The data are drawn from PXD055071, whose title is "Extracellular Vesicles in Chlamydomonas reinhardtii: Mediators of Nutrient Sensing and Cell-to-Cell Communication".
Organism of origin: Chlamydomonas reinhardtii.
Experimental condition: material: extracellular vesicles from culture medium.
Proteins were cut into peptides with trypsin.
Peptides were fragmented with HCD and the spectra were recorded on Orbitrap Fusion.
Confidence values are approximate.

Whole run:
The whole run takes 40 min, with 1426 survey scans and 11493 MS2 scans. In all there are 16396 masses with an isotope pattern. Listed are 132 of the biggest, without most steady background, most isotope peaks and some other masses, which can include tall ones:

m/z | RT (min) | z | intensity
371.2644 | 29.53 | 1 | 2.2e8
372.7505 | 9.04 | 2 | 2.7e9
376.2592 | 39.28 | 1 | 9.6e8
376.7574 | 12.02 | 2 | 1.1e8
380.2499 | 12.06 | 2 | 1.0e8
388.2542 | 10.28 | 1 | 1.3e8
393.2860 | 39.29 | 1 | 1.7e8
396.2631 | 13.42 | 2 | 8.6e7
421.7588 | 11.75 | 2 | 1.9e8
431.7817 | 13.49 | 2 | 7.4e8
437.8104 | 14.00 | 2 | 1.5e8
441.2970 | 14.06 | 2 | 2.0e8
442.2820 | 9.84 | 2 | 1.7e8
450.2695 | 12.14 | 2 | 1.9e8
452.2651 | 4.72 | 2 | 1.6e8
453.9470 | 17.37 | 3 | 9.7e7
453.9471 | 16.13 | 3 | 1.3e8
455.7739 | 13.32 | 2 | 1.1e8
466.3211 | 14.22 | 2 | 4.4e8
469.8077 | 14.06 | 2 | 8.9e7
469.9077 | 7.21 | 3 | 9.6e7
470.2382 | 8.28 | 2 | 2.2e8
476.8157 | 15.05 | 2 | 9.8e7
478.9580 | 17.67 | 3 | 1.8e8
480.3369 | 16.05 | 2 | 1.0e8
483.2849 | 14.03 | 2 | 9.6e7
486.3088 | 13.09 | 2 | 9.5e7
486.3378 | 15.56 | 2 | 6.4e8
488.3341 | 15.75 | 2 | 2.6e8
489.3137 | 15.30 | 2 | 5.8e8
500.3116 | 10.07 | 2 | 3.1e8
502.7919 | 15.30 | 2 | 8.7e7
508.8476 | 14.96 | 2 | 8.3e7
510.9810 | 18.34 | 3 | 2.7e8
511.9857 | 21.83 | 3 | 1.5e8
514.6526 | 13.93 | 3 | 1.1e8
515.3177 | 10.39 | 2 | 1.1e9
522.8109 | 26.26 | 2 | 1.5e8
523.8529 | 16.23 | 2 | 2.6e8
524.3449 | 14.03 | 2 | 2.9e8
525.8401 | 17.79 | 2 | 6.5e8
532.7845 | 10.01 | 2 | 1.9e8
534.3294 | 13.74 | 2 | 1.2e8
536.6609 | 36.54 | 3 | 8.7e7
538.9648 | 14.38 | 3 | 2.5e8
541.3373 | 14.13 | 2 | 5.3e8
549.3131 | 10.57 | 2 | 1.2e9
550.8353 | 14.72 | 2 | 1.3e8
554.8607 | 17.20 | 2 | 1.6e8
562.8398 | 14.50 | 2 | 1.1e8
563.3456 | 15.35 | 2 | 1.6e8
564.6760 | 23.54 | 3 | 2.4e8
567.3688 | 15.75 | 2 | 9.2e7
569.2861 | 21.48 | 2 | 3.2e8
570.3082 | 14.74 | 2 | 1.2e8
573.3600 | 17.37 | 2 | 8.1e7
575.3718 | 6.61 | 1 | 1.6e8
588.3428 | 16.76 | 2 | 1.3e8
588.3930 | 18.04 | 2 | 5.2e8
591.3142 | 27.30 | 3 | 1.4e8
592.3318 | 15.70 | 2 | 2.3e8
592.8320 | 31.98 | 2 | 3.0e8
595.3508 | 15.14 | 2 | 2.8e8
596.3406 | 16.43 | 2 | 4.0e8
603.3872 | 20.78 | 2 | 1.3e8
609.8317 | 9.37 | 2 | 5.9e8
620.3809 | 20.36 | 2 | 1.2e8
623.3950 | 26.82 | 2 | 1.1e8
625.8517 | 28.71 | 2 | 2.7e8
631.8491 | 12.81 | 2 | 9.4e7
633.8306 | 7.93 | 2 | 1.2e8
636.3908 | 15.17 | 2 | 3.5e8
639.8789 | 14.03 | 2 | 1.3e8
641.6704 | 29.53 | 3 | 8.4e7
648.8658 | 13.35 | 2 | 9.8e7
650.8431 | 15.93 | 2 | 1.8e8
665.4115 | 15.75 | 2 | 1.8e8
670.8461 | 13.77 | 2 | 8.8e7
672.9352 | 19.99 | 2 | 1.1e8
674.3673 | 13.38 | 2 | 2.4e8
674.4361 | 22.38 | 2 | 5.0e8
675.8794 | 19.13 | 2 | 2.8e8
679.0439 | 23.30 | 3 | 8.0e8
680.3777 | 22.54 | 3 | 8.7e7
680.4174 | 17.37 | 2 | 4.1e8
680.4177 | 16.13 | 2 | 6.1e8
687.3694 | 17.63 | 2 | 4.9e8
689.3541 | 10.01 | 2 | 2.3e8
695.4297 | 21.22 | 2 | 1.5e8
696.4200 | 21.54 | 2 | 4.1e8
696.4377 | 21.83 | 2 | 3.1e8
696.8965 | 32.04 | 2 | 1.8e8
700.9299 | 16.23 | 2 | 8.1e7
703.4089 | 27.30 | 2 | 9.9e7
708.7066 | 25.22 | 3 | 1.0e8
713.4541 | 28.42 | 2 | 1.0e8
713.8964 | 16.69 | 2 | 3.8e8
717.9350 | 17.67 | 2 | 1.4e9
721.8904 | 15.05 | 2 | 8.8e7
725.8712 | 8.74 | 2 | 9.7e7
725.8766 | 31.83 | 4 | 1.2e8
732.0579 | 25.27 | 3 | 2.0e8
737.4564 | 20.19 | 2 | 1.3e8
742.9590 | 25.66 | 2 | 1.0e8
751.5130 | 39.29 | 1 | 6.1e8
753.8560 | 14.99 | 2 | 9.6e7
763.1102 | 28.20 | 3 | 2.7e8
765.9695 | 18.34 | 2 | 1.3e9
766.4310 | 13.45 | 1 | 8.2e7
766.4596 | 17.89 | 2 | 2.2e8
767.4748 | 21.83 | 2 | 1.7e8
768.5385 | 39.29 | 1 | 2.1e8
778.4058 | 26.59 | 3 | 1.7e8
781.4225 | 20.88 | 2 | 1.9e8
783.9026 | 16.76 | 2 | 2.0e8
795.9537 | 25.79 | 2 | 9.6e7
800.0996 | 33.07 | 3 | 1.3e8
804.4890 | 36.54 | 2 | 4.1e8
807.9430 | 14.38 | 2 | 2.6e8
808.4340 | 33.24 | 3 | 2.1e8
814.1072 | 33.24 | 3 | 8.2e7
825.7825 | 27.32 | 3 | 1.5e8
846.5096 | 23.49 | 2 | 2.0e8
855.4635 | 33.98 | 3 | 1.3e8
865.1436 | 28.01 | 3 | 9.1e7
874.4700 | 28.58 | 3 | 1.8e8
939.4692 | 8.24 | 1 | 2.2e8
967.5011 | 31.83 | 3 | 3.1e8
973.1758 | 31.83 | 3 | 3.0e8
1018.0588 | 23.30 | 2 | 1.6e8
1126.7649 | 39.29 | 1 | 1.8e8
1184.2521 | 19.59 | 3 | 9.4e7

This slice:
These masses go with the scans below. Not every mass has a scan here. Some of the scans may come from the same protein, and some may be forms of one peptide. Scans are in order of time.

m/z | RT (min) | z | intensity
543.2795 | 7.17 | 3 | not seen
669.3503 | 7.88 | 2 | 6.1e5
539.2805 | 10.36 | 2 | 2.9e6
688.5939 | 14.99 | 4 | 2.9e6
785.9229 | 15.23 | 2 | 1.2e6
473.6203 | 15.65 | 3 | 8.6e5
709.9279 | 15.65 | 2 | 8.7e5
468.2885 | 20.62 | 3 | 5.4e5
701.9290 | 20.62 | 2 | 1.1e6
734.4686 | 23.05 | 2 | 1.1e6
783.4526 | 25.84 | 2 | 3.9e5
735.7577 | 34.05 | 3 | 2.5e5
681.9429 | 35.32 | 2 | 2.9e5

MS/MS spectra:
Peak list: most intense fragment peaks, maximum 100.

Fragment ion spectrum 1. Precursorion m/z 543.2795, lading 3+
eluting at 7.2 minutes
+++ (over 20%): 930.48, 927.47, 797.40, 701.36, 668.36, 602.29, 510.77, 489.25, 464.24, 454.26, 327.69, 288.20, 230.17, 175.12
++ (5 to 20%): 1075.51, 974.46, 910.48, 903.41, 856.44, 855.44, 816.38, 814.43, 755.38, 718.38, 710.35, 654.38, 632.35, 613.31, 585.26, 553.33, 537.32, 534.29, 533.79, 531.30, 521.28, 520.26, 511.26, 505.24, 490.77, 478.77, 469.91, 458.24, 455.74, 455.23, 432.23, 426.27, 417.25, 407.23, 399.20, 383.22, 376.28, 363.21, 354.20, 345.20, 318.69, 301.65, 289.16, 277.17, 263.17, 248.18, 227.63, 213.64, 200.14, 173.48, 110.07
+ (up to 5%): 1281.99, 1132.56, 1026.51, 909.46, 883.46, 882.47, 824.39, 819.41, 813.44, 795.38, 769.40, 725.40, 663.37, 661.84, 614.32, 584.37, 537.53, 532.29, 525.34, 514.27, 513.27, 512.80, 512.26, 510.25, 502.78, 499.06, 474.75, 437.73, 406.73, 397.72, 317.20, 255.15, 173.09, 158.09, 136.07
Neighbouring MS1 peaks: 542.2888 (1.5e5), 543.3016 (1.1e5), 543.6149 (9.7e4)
Call: (+229.16)-SHVTASDVPSENR (confidence 0.99)
Protein: Endoglucanase (CHLRE_06g270500v5, A0A2K3DNC9)
Labelled peaks: 110.07 Imm-H; 158.09 y1-NH3; 173.09 int(TA); 175.12 y1; 227.63 b2(2+); 230.17 tag ion; 277.17 b3(2+); 289.16 y2; 301.65 y5(2+); 317.20 b1; 318.69 b4-H2O(2+); 327.69 b4(2+); 354.20 b5-H2O(2+); 363.21 b5(2+); 397.72 b6-H2O(2+); 406.73 b6(2+); 426.27 a2; 454.26 b2; 455.23 b7-H2O(2+); 464.24 b7(2+); 505.24 y4; 525.34 a3; 553.33 b3; 585.26 y5-NH3; 602.29 y5; 654.38 b4; 701.36 y6; 725.40 b5; 816.38 y7; 903.41 y8; 909.46 b7-H2O; 927.47 b7; 974.46 y9; 1075.51 y10

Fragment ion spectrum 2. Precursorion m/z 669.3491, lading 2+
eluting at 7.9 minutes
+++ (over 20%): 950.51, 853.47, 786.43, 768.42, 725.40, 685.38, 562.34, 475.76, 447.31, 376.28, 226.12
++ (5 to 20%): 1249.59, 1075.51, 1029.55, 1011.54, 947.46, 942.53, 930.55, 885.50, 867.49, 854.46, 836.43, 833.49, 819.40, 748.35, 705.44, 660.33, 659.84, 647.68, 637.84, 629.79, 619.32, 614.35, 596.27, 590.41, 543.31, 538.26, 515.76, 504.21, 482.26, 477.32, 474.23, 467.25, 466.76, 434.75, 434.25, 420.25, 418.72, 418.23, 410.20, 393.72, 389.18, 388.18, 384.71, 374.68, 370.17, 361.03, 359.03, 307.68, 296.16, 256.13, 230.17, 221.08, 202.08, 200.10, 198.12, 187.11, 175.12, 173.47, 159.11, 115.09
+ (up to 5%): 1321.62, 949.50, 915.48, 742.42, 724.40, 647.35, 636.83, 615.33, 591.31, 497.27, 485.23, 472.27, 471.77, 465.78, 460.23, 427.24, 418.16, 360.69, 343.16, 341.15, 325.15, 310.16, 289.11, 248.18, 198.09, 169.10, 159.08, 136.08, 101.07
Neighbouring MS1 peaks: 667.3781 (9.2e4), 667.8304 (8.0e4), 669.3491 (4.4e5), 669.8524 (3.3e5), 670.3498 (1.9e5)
Call: VSSNPQYDAK(+229.16) (confidence 0.99)
Protein: Endoglucanase (CHLRE_06g270500v5, A0A2K3DNC9)
Labelled peaks: 101.07 Imm-Q; 136.08 Imm-Y; 159.11 a2; 169.10 b2-H2O; 187.11 b2; 198.12 int(PQ-CO); 202.08 int(SN); 226.12 int(PQ); 230.17 tag ion; 256.13 b3-H2O; 289.11 int(SSN); 370.17 b4-H2O; 376.28 y1; 388.18 b4; 389.18 int(PQY); 418.23 y5-H2O(2+); 418.72 y5-NH3(2+); 427.24 y5(2+); 447.31 y2; 466.76 y6-H2O(2+); 467.25 y6-NH3(2+); 475.76 y6(2+); 485.23 b5; 504.21 int(PQYD); 562.34 y3; 596.27 b6-NH3; 725.40 y4; 836.43 y5-NH3; 853.47 y5; 950.51 y6

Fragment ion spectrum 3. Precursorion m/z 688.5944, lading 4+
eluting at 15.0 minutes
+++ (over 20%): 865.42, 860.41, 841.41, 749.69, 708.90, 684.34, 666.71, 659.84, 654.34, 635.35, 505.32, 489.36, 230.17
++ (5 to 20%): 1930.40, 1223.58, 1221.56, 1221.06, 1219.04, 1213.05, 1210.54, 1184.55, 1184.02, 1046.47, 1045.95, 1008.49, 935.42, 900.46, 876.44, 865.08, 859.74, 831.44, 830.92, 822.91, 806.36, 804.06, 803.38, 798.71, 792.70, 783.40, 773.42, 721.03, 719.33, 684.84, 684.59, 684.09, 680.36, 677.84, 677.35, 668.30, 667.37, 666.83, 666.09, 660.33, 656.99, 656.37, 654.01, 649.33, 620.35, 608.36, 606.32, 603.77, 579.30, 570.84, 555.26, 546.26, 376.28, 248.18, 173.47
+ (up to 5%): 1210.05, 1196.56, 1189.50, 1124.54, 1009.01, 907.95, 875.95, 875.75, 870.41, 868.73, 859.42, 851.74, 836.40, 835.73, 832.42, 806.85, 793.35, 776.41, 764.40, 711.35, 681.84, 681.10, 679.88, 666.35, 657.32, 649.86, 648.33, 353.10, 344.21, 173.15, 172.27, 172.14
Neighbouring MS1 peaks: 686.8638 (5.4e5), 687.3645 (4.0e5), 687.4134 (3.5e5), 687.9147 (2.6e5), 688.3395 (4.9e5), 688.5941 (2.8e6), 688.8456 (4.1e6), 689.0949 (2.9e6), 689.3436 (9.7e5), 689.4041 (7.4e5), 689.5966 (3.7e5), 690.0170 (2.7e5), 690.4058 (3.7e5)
Call: (+229.16)-NC(+57.02)SQSERDEFEK(+229.16)YDEK(+229.16) (confidence 0.99)
Protein: Phosphomannomutase (CHLRE_14g626900v5, A0A2K3CYC9)
Labelled peaks: 230.17 tag ion; 344.21 b1; 376.28 y1; 505.32 y2; 546.26 b7(2+); 570.84 y5(2+); 603.77 b8(2+); 606.32 y10(3+); 620.35 y3; 635.35 y6(2+); 649.33 y11(3+); 656.99 b12(3+); 668.30 b9(2+); 684.09 precursor-H2O(4+); 684.34 precursor-NH3(4+); 684.59 precursor-NH3(4+) isotope; 684.84 precursor-NH3(4+) 2nd isotope; 708.90 y7(2+); 711.35 b13(3+); 719.33 b4; 721.03 y13(3+); 749.69 b14(3+); 764.40 y8-H2O(2+); 773.42 y8(2+); 783.40 y4; 792.70 b15(3+); 803.38 y15(3+); 806.36 b5; 830.92 y9(2+); 900.46 y10-NH3(2+); 935.42 b6; 1008.49 y12-NH3(2+); 1189.50 b8-NH3

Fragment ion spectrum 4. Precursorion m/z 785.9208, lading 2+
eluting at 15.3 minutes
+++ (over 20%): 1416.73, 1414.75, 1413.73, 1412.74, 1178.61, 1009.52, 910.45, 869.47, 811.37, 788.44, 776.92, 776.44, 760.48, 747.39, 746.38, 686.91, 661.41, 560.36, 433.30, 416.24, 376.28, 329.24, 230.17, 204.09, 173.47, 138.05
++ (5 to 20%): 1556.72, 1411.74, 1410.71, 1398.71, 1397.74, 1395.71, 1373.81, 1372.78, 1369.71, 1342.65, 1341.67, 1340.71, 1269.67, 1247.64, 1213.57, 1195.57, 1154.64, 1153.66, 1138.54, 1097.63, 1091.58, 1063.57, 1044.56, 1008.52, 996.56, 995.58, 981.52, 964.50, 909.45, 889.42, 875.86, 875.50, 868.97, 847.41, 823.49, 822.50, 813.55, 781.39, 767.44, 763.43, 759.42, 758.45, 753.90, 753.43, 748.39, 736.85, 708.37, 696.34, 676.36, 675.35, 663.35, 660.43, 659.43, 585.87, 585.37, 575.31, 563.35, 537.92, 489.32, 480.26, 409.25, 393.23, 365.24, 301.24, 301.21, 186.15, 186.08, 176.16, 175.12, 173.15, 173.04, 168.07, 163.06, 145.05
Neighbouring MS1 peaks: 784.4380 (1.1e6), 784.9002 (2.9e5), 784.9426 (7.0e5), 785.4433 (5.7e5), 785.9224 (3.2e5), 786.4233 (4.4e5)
Call: (+229.16)-YSSEDVVEGK(+229.16) (confidence 0.99)
Protein: starch synthase (CHLRE_06g282000v5, A0A2K3DPQ2)
Labelled peaks: 230.17 tag ion; 365.24 a1; 376.28 y1; 393.23 b1; 433.30 y2; 480.26 b2; 661.41 y4; 696.34 b4; 760.48 y5; 776.92 precursor-H2O(2+); 811.37 b5; 875.50 y6; 910.45 b6; 981.52 a7; 1009.52 b7; 1091.58 y8; 1138.54 b8; 1178.61 y9; 1195.57 b9

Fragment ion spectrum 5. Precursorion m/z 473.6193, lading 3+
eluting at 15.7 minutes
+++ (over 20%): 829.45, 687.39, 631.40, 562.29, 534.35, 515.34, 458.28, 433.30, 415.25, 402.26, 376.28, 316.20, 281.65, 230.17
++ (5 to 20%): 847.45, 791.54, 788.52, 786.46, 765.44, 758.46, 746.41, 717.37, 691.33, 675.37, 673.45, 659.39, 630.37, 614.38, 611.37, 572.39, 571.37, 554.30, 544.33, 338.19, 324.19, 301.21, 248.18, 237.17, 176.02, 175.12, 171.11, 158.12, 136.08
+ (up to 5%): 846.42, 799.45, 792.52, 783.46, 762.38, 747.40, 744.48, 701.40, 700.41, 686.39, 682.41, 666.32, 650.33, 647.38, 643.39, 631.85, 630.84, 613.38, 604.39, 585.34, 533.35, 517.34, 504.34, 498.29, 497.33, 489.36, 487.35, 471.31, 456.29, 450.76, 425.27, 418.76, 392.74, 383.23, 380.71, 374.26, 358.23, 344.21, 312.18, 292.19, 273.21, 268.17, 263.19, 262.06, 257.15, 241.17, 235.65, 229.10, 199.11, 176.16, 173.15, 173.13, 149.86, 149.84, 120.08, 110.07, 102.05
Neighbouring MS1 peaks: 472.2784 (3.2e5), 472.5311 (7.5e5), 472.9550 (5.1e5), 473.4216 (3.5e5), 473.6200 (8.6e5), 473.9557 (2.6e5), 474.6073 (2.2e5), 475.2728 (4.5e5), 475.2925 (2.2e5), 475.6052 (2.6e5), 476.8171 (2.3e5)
Call: (+229.16)-GQM(+15.99)LATVPK(+229.16) (confidence 0.99)
Protein: Dynamin-related GTPase (CHLRE_05g245950v5, A0A2K3DS62)
Labelled peaks: 230.17 tag ion; 237.17 y2(2+); 376.28 y1; 415.25 b2; 456.29 y2-NH3; 498.29 b3-CH4SO; 562.29 b3; 572.39 y3; 611.37 b4-CH4SO; 647.38 a4; 673.45 y4; 675.37 b4; 682.41 b5-CH4SO; 744.48 y5; 746.41 b5; 783.46 b6-CH4SO; 829.45 b6-H2O; 847.45 b6

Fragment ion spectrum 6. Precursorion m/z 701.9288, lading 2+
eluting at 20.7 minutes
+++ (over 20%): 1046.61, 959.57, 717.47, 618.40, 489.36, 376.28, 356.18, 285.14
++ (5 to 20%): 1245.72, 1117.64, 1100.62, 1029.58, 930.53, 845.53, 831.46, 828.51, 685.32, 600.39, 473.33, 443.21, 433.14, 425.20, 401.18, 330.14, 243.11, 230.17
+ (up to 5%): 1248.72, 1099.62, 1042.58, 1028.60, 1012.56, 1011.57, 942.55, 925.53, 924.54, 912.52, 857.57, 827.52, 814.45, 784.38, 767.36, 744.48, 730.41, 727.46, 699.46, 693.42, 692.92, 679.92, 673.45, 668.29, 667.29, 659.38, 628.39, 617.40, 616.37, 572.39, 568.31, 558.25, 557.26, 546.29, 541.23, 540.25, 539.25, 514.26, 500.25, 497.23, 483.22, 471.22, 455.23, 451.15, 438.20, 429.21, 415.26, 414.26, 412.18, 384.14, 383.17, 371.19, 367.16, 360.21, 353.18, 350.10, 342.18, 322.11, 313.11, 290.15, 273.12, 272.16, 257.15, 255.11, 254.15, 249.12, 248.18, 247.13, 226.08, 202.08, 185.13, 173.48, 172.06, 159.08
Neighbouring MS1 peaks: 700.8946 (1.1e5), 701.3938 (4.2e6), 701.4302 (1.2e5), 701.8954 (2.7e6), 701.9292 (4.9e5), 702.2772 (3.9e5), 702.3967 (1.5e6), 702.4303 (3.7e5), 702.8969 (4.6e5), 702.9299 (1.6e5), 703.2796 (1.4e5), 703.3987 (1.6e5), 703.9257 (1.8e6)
Compared with scan 5, this peptide measures about 15.99 Da lighter. Recurring here: scan 5's b2, y1, y4 and y5. Moved by the same mass: scan 5's b3 to 546.29, b4 to 659.38, b5 to 730.41, b6 to 831.46.
Call: (+229.16)-GQMLATVPK(+229.16) (confidence 0.99)
Protein: Dynamin-related GTPase (CHLRE_05g245950v5, A0A2K3DS62)
Labelled peaks: 230.17 tag ion; 376.28 y1; 415.26 b2; 473.33 y2; 546.29 b3; 659.38 b4; 673.45 y4; 727.46 y5-NH3; 730.41 b5; 744.48 y5; 831.46 b6; 857.57 y6; 912.52 b7-H2O; 930.53 b7

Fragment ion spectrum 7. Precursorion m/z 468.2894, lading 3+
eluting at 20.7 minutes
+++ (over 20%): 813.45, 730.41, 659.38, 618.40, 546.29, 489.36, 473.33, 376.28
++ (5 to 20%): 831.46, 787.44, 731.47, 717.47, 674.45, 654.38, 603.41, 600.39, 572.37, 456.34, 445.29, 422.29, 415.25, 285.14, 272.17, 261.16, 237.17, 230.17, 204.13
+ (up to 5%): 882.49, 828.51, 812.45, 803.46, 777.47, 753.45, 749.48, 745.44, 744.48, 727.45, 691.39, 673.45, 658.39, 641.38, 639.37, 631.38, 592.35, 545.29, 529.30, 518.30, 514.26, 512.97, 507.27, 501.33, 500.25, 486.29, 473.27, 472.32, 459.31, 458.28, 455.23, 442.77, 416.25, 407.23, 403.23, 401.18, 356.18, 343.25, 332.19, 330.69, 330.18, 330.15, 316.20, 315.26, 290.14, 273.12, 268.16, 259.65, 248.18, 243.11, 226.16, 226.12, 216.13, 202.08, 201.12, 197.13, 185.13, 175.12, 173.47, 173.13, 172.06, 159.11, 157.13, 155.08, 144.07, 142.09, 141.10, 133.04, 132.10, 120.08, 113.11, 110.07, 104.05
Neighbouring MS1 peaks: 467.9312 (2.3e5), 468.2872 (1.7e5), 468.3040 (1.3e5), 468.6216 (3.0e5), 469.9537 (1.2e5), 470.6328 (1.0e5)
Same neutral mass as scan 6, at another charge and at about the same time. Recurring here: scan 6's b3, b4, b5, b6, y1, y2, y4 and y5.
Call: (+229.16)-GQMLATVPK(+229.16) (confidence 0.99)
Protein: Dynamin-related GTPase (CHLRE_05g245950v5, A0A2K3DS62)
Labelled peaks: 104.05 Imm-M; 157.13 int(LA-CO); 173.13 int(TV-CO); 185.13 int(LA); 197.13 int(VP); 201.12 int(TV); 230.17 tag ion; 237.17 y2(2+); 376.28 y1; 415.25 b2; 473.33 y2; 518.30 a3; 546.29 b3; 631.38 a4; 659.38 b4; 673.45 y4; 727.45 y5-NH3; 730.41 b5; 744.48 y5; 813.45 b6-H2O; 831.46 b6

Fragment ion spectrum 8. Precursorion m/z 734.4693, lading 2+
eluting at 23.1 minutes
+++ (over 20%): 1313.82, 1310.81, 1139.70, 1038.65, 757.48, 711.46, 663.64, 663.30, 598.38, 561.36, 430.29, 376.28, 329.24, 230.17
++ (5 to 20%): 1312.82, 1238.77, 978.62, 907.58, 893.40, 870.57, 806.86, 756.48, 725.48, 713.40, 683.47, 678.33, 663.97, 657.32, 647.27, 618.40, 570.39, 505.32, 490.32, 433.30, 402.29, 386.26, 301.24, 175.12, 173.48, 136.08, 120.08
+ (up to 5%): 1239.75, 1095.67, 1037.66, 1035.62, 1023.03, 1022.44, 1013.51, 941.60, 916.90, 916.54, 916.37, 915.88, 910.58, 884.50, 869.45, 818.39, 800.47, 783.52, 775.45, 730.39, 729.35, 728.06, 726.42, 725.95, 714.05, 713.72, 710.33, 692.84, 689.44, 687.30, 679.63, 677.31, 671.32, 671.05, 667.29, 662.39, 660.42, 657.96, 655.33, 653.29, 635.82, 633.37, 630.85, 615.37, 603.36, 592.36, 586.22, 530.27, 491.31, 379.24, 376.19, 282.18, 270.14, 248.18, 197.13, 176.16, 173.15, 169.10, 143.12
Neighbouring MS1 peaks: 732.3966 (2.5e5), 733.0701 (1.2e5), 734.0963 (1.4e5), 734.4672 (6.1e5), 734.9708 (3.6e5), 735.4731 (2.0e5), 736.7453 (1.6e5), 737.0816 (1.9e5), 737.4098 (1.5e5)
Call: (+229.16)-VTPALPVAGGK(+229.16) (confidence 0.99)
Protein: starch synthase (CHLRE_06g282000v5, A0A2K3DPQ2)
Labelled peaks: 169.10 int(PA); 197.13 int(PV); 230.17 tag ion; 270.14 int(TPA); 282.18 int(PAL); 301.24 a1; 329.24 b1; 376.28 y1; 379.24 y6(2+); 402.29 a2; 430.29 b2; 433.30 y2; 490.32 y3; 561.36 y4; 570.39 a4; 598.38 b4; 660.42 y5; 683.47 a5; 711.46 b5; 725.95 precursor-NH3(2+); 757.48 y6; 870.57 y7; 907.58 b7; 941.60 y8; 978.62 b8; 1038.65 y9; 1139.70 y10

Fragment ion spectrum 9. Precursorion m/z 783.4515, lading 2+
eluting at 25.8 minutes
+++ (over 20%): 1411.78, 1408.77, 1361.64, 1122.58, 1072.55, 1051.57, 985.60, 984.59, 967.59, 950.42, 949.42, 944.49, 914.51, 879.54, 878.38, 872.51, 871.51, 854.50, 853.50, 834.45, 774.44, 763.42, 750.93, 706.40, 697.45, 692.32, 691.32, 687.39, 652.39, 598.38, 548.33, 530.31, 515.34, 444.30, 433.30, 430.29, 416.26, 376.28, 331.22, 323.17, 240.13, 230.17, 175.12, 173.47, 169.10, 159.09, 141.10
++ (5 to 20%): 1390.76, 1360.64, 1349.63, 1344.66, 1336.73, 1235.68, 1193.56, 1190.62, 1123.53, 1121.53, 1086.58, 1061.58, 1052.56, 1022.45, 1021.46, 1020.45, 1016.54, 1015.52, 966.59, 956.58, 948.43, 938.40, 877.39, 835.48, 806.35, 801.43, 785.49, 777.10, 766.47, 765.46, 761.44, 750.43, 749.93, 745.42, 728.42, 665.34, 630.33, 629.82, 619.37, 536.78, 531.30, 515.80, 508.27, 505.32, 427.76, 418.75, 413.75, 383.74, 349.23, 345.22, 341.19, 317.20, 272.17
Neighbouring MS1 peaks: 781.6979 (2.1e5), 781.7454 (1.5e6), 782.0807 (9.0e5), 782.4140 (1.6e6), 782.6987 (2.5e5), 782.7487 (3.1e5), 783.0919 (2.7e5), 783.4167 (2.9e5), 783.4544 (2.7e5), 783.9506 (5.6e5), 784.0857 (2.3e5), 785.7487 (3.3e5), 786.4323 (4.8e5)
Call: (+229.16)-TLAGDNLFEK(+229.16) (confidence 0.90)
Protein: Dynamin-related GTPase (CHLRE_05g245950v5, A0A2K3DS62)
Labelled peaks: 230.17 tag ion; 331.22 b1; 376.28 y1; 444.30 b2; 505.32 y2; 515.34 b3; 652.39 y3; 687.39 b5; 765.46 y4; 774.44 precursor-H2O(2+); 801.43 b6; 914.51 b7; 1051.57 y7; 1061.58 b8; 1190.62 b9; 1235.68 y9

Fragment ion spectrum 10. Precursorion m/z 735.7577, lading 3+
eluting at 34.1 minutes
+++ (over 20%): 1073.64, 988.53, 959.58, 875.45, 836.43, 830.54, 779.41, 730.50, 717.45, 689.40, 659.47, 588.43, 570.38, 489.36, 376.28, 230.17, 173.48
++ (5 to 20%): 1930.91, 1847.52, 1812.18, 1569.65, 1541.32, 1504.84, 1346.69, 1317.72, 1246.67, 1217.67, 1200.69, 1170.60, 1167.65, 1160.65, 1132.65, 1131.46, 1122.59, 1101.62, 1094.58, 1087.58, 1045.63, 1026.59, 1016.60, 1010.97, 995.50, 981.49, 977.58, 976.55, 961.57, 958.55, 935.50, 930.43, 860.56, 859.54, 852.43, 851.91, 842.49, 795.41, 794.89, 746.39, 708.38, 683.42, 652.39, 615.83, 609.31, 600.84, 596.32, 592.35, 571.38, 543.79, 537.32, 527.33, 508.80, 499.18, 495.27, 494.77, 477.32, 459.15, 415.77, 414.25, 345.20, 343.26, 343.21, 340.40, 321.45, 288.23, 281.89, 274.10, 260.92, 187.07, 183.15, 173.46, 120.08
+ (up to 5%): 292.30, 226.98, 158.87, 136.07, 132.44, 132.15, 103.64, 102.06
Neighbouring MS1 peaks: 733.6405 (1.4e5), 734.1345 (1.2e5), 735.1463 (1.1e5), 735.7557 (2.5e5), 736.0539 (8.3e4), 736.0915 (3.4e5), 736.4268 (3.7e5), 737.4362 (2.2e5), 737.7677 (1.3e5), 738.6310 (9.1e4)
Call: (+229.16)-LVGAFLEGGSGEEAAVLK(+229.16) (confidence 0.99)
Protein: monodehydroascorbate reductase (NADH) (CHLRE_17g712100v5, A0A2K3CPN0)
Labelled peaks: 102.06 Imm-E; 120.08 Imm-F; 187.07 int(EG); 230.17 tag ion; 274.10 int(SGE); 343.26 b1; 376.28 y1; 489.36 y2; 570.38 b4; 588.43 y3; 659.47 y4; 717.45 b5; 730.50 y5; 830.54 b6; 859.54 y6; 959.58 b7; 1016.60 b8; 1045.63 a9; 1073.64 b9; 1132.65 y9; 1160.65 b10; 1217.67 b11; 1246.67 y11

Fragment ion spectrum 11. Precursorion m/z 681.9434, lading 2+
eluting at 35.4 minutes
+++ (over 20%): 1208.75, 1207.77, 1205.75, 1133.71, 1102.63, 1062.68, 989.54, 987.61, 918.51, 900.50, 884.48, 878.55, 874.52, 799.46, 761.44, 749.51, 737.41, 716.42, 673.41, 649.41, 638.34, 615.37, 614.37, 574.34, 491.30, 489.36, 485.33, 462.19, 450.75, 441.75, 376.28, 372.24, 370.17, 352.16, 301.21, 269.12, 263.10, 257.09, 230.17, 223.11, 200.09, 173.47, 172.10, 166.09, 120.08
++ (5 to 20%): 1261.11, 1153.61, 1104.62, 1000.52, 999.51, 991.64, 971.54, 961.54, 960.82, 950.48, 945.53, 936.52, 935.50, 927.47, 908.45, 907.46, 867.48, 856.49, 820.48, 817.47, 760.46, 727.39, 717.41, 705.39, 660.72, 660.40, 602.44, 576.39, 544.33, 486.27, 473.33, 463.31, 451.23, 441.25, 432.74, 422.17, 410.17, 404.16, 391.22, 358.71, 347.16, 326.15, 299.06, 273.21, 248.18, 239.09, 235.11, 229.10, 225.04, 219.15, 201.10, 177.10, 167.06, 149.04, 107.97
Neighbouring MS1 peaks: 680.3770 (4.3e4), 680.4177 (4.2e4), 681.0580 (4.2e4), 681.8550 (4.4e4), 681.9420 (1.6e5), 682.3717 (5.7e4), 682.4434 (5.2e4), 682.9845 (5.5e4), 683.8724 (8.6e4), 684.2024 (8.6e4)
Call: (+229.16)-AALEFLLK(+229.16) (confidence 0.99)
Protein: starch synthase (CHLRE_06g282000v5, A0A2K3DPQ2)
Labelled peaks: 120.08 Imm-F; 230.17 tag ion; 273.21 a1; 301.21 b1; 372.24 b2; 376.28 y1; 485.33 b3; 489.36 y2; 602.44 y3; 614.37 b4; 749.51 y4; 761.44 b5; 874.52 b6; 878.55 y5; 987.61 b7; 991.64 y6; 1062.68 y7

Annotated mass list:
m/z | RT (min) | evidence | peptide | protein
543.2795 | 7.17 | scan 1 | (+229.16)-SHVTASDVPSENR | Endoglucanase (A0A2K3DNC9)
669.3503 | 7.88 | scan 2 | VSSNPQYDAK(+229.16) | Endoglucanase (A0A2K3DNC9)
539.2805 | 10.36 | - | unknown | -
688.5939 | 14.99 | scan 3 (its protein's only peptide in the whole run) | (+229.16)-NC(+57.02)SQSERDEFEK(+229.16)YDEK(+229.16) | Phosphomannomutase (A0A2K3CYC9) (rests on one peptide)
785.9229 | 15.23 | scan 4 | (+229.16)-YSSEDVVEGK(+229.16) | starch synthase (A0A2K3DPQ2)
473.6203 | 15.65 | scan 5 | (+229.16)-GQM(+15.99)LATVPK(+229.16) | Dynamin-related GTPase (A0A2K3DS62)
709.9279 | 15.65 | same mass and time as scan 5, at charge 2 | (+229.16)-GQM(+15.99)LATVPK(+229.16) | Dynamin-related GTPase (A0A2K3DS62)
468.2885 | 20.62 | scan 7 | (+229.16)-GQMLATVPK(+229.16) | Dynamin-related GTPase (A0A2K3DS62)
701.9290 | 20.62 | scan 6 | (+229.16)-GQMLATVPK(+229.16) | Dynamin-related GTPase (A0A2K3DS62)
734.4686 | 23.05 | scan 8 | (+229.16)-VTPALPVAGGK(+229.16) | starch synthase (A0A2K3DPQ2)
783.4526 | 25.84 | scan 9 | (+229.16)-TLAGDNLFEK(+229.16) | Dynamin-related GTPase (A0A2K3DS62)
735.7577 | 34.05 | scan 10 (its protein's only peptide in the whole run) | (+229.16)-LVGAFLEGGSGEEAAVLK(+229.16) | monodehydroascorbate reductase (NADH) (A0A2K3CPN0) (rests on one peptide)
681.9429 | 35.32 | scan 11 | (+229.16)-AALEFLLK(+229.16) | starch synthase (A0A2K3DPQ2)

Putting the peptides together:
- Scans 1 and 2: 2 peptides of Endoglucanase (CHLRE_06g270500v5, A0A2K3DNC9). These scans cover residues 136-145 and 414-426 of its 1073 residues.
- Scans 4, 8 and 11: 3 peptides of starch synthase (CHLRE_06g282000v5, A0A2K3DPQ2). These scans cover residues 518-528, 907-914 and 1022-1031 of its 1255 residues.
- Scans 5, 6, 7 and 9: 2 peptides of Dynamin-related GTPase (CHLRE_05g245950v5, A0A2K3DS62). These scans cover residues 518-527 and 555-563 of its 628 residues.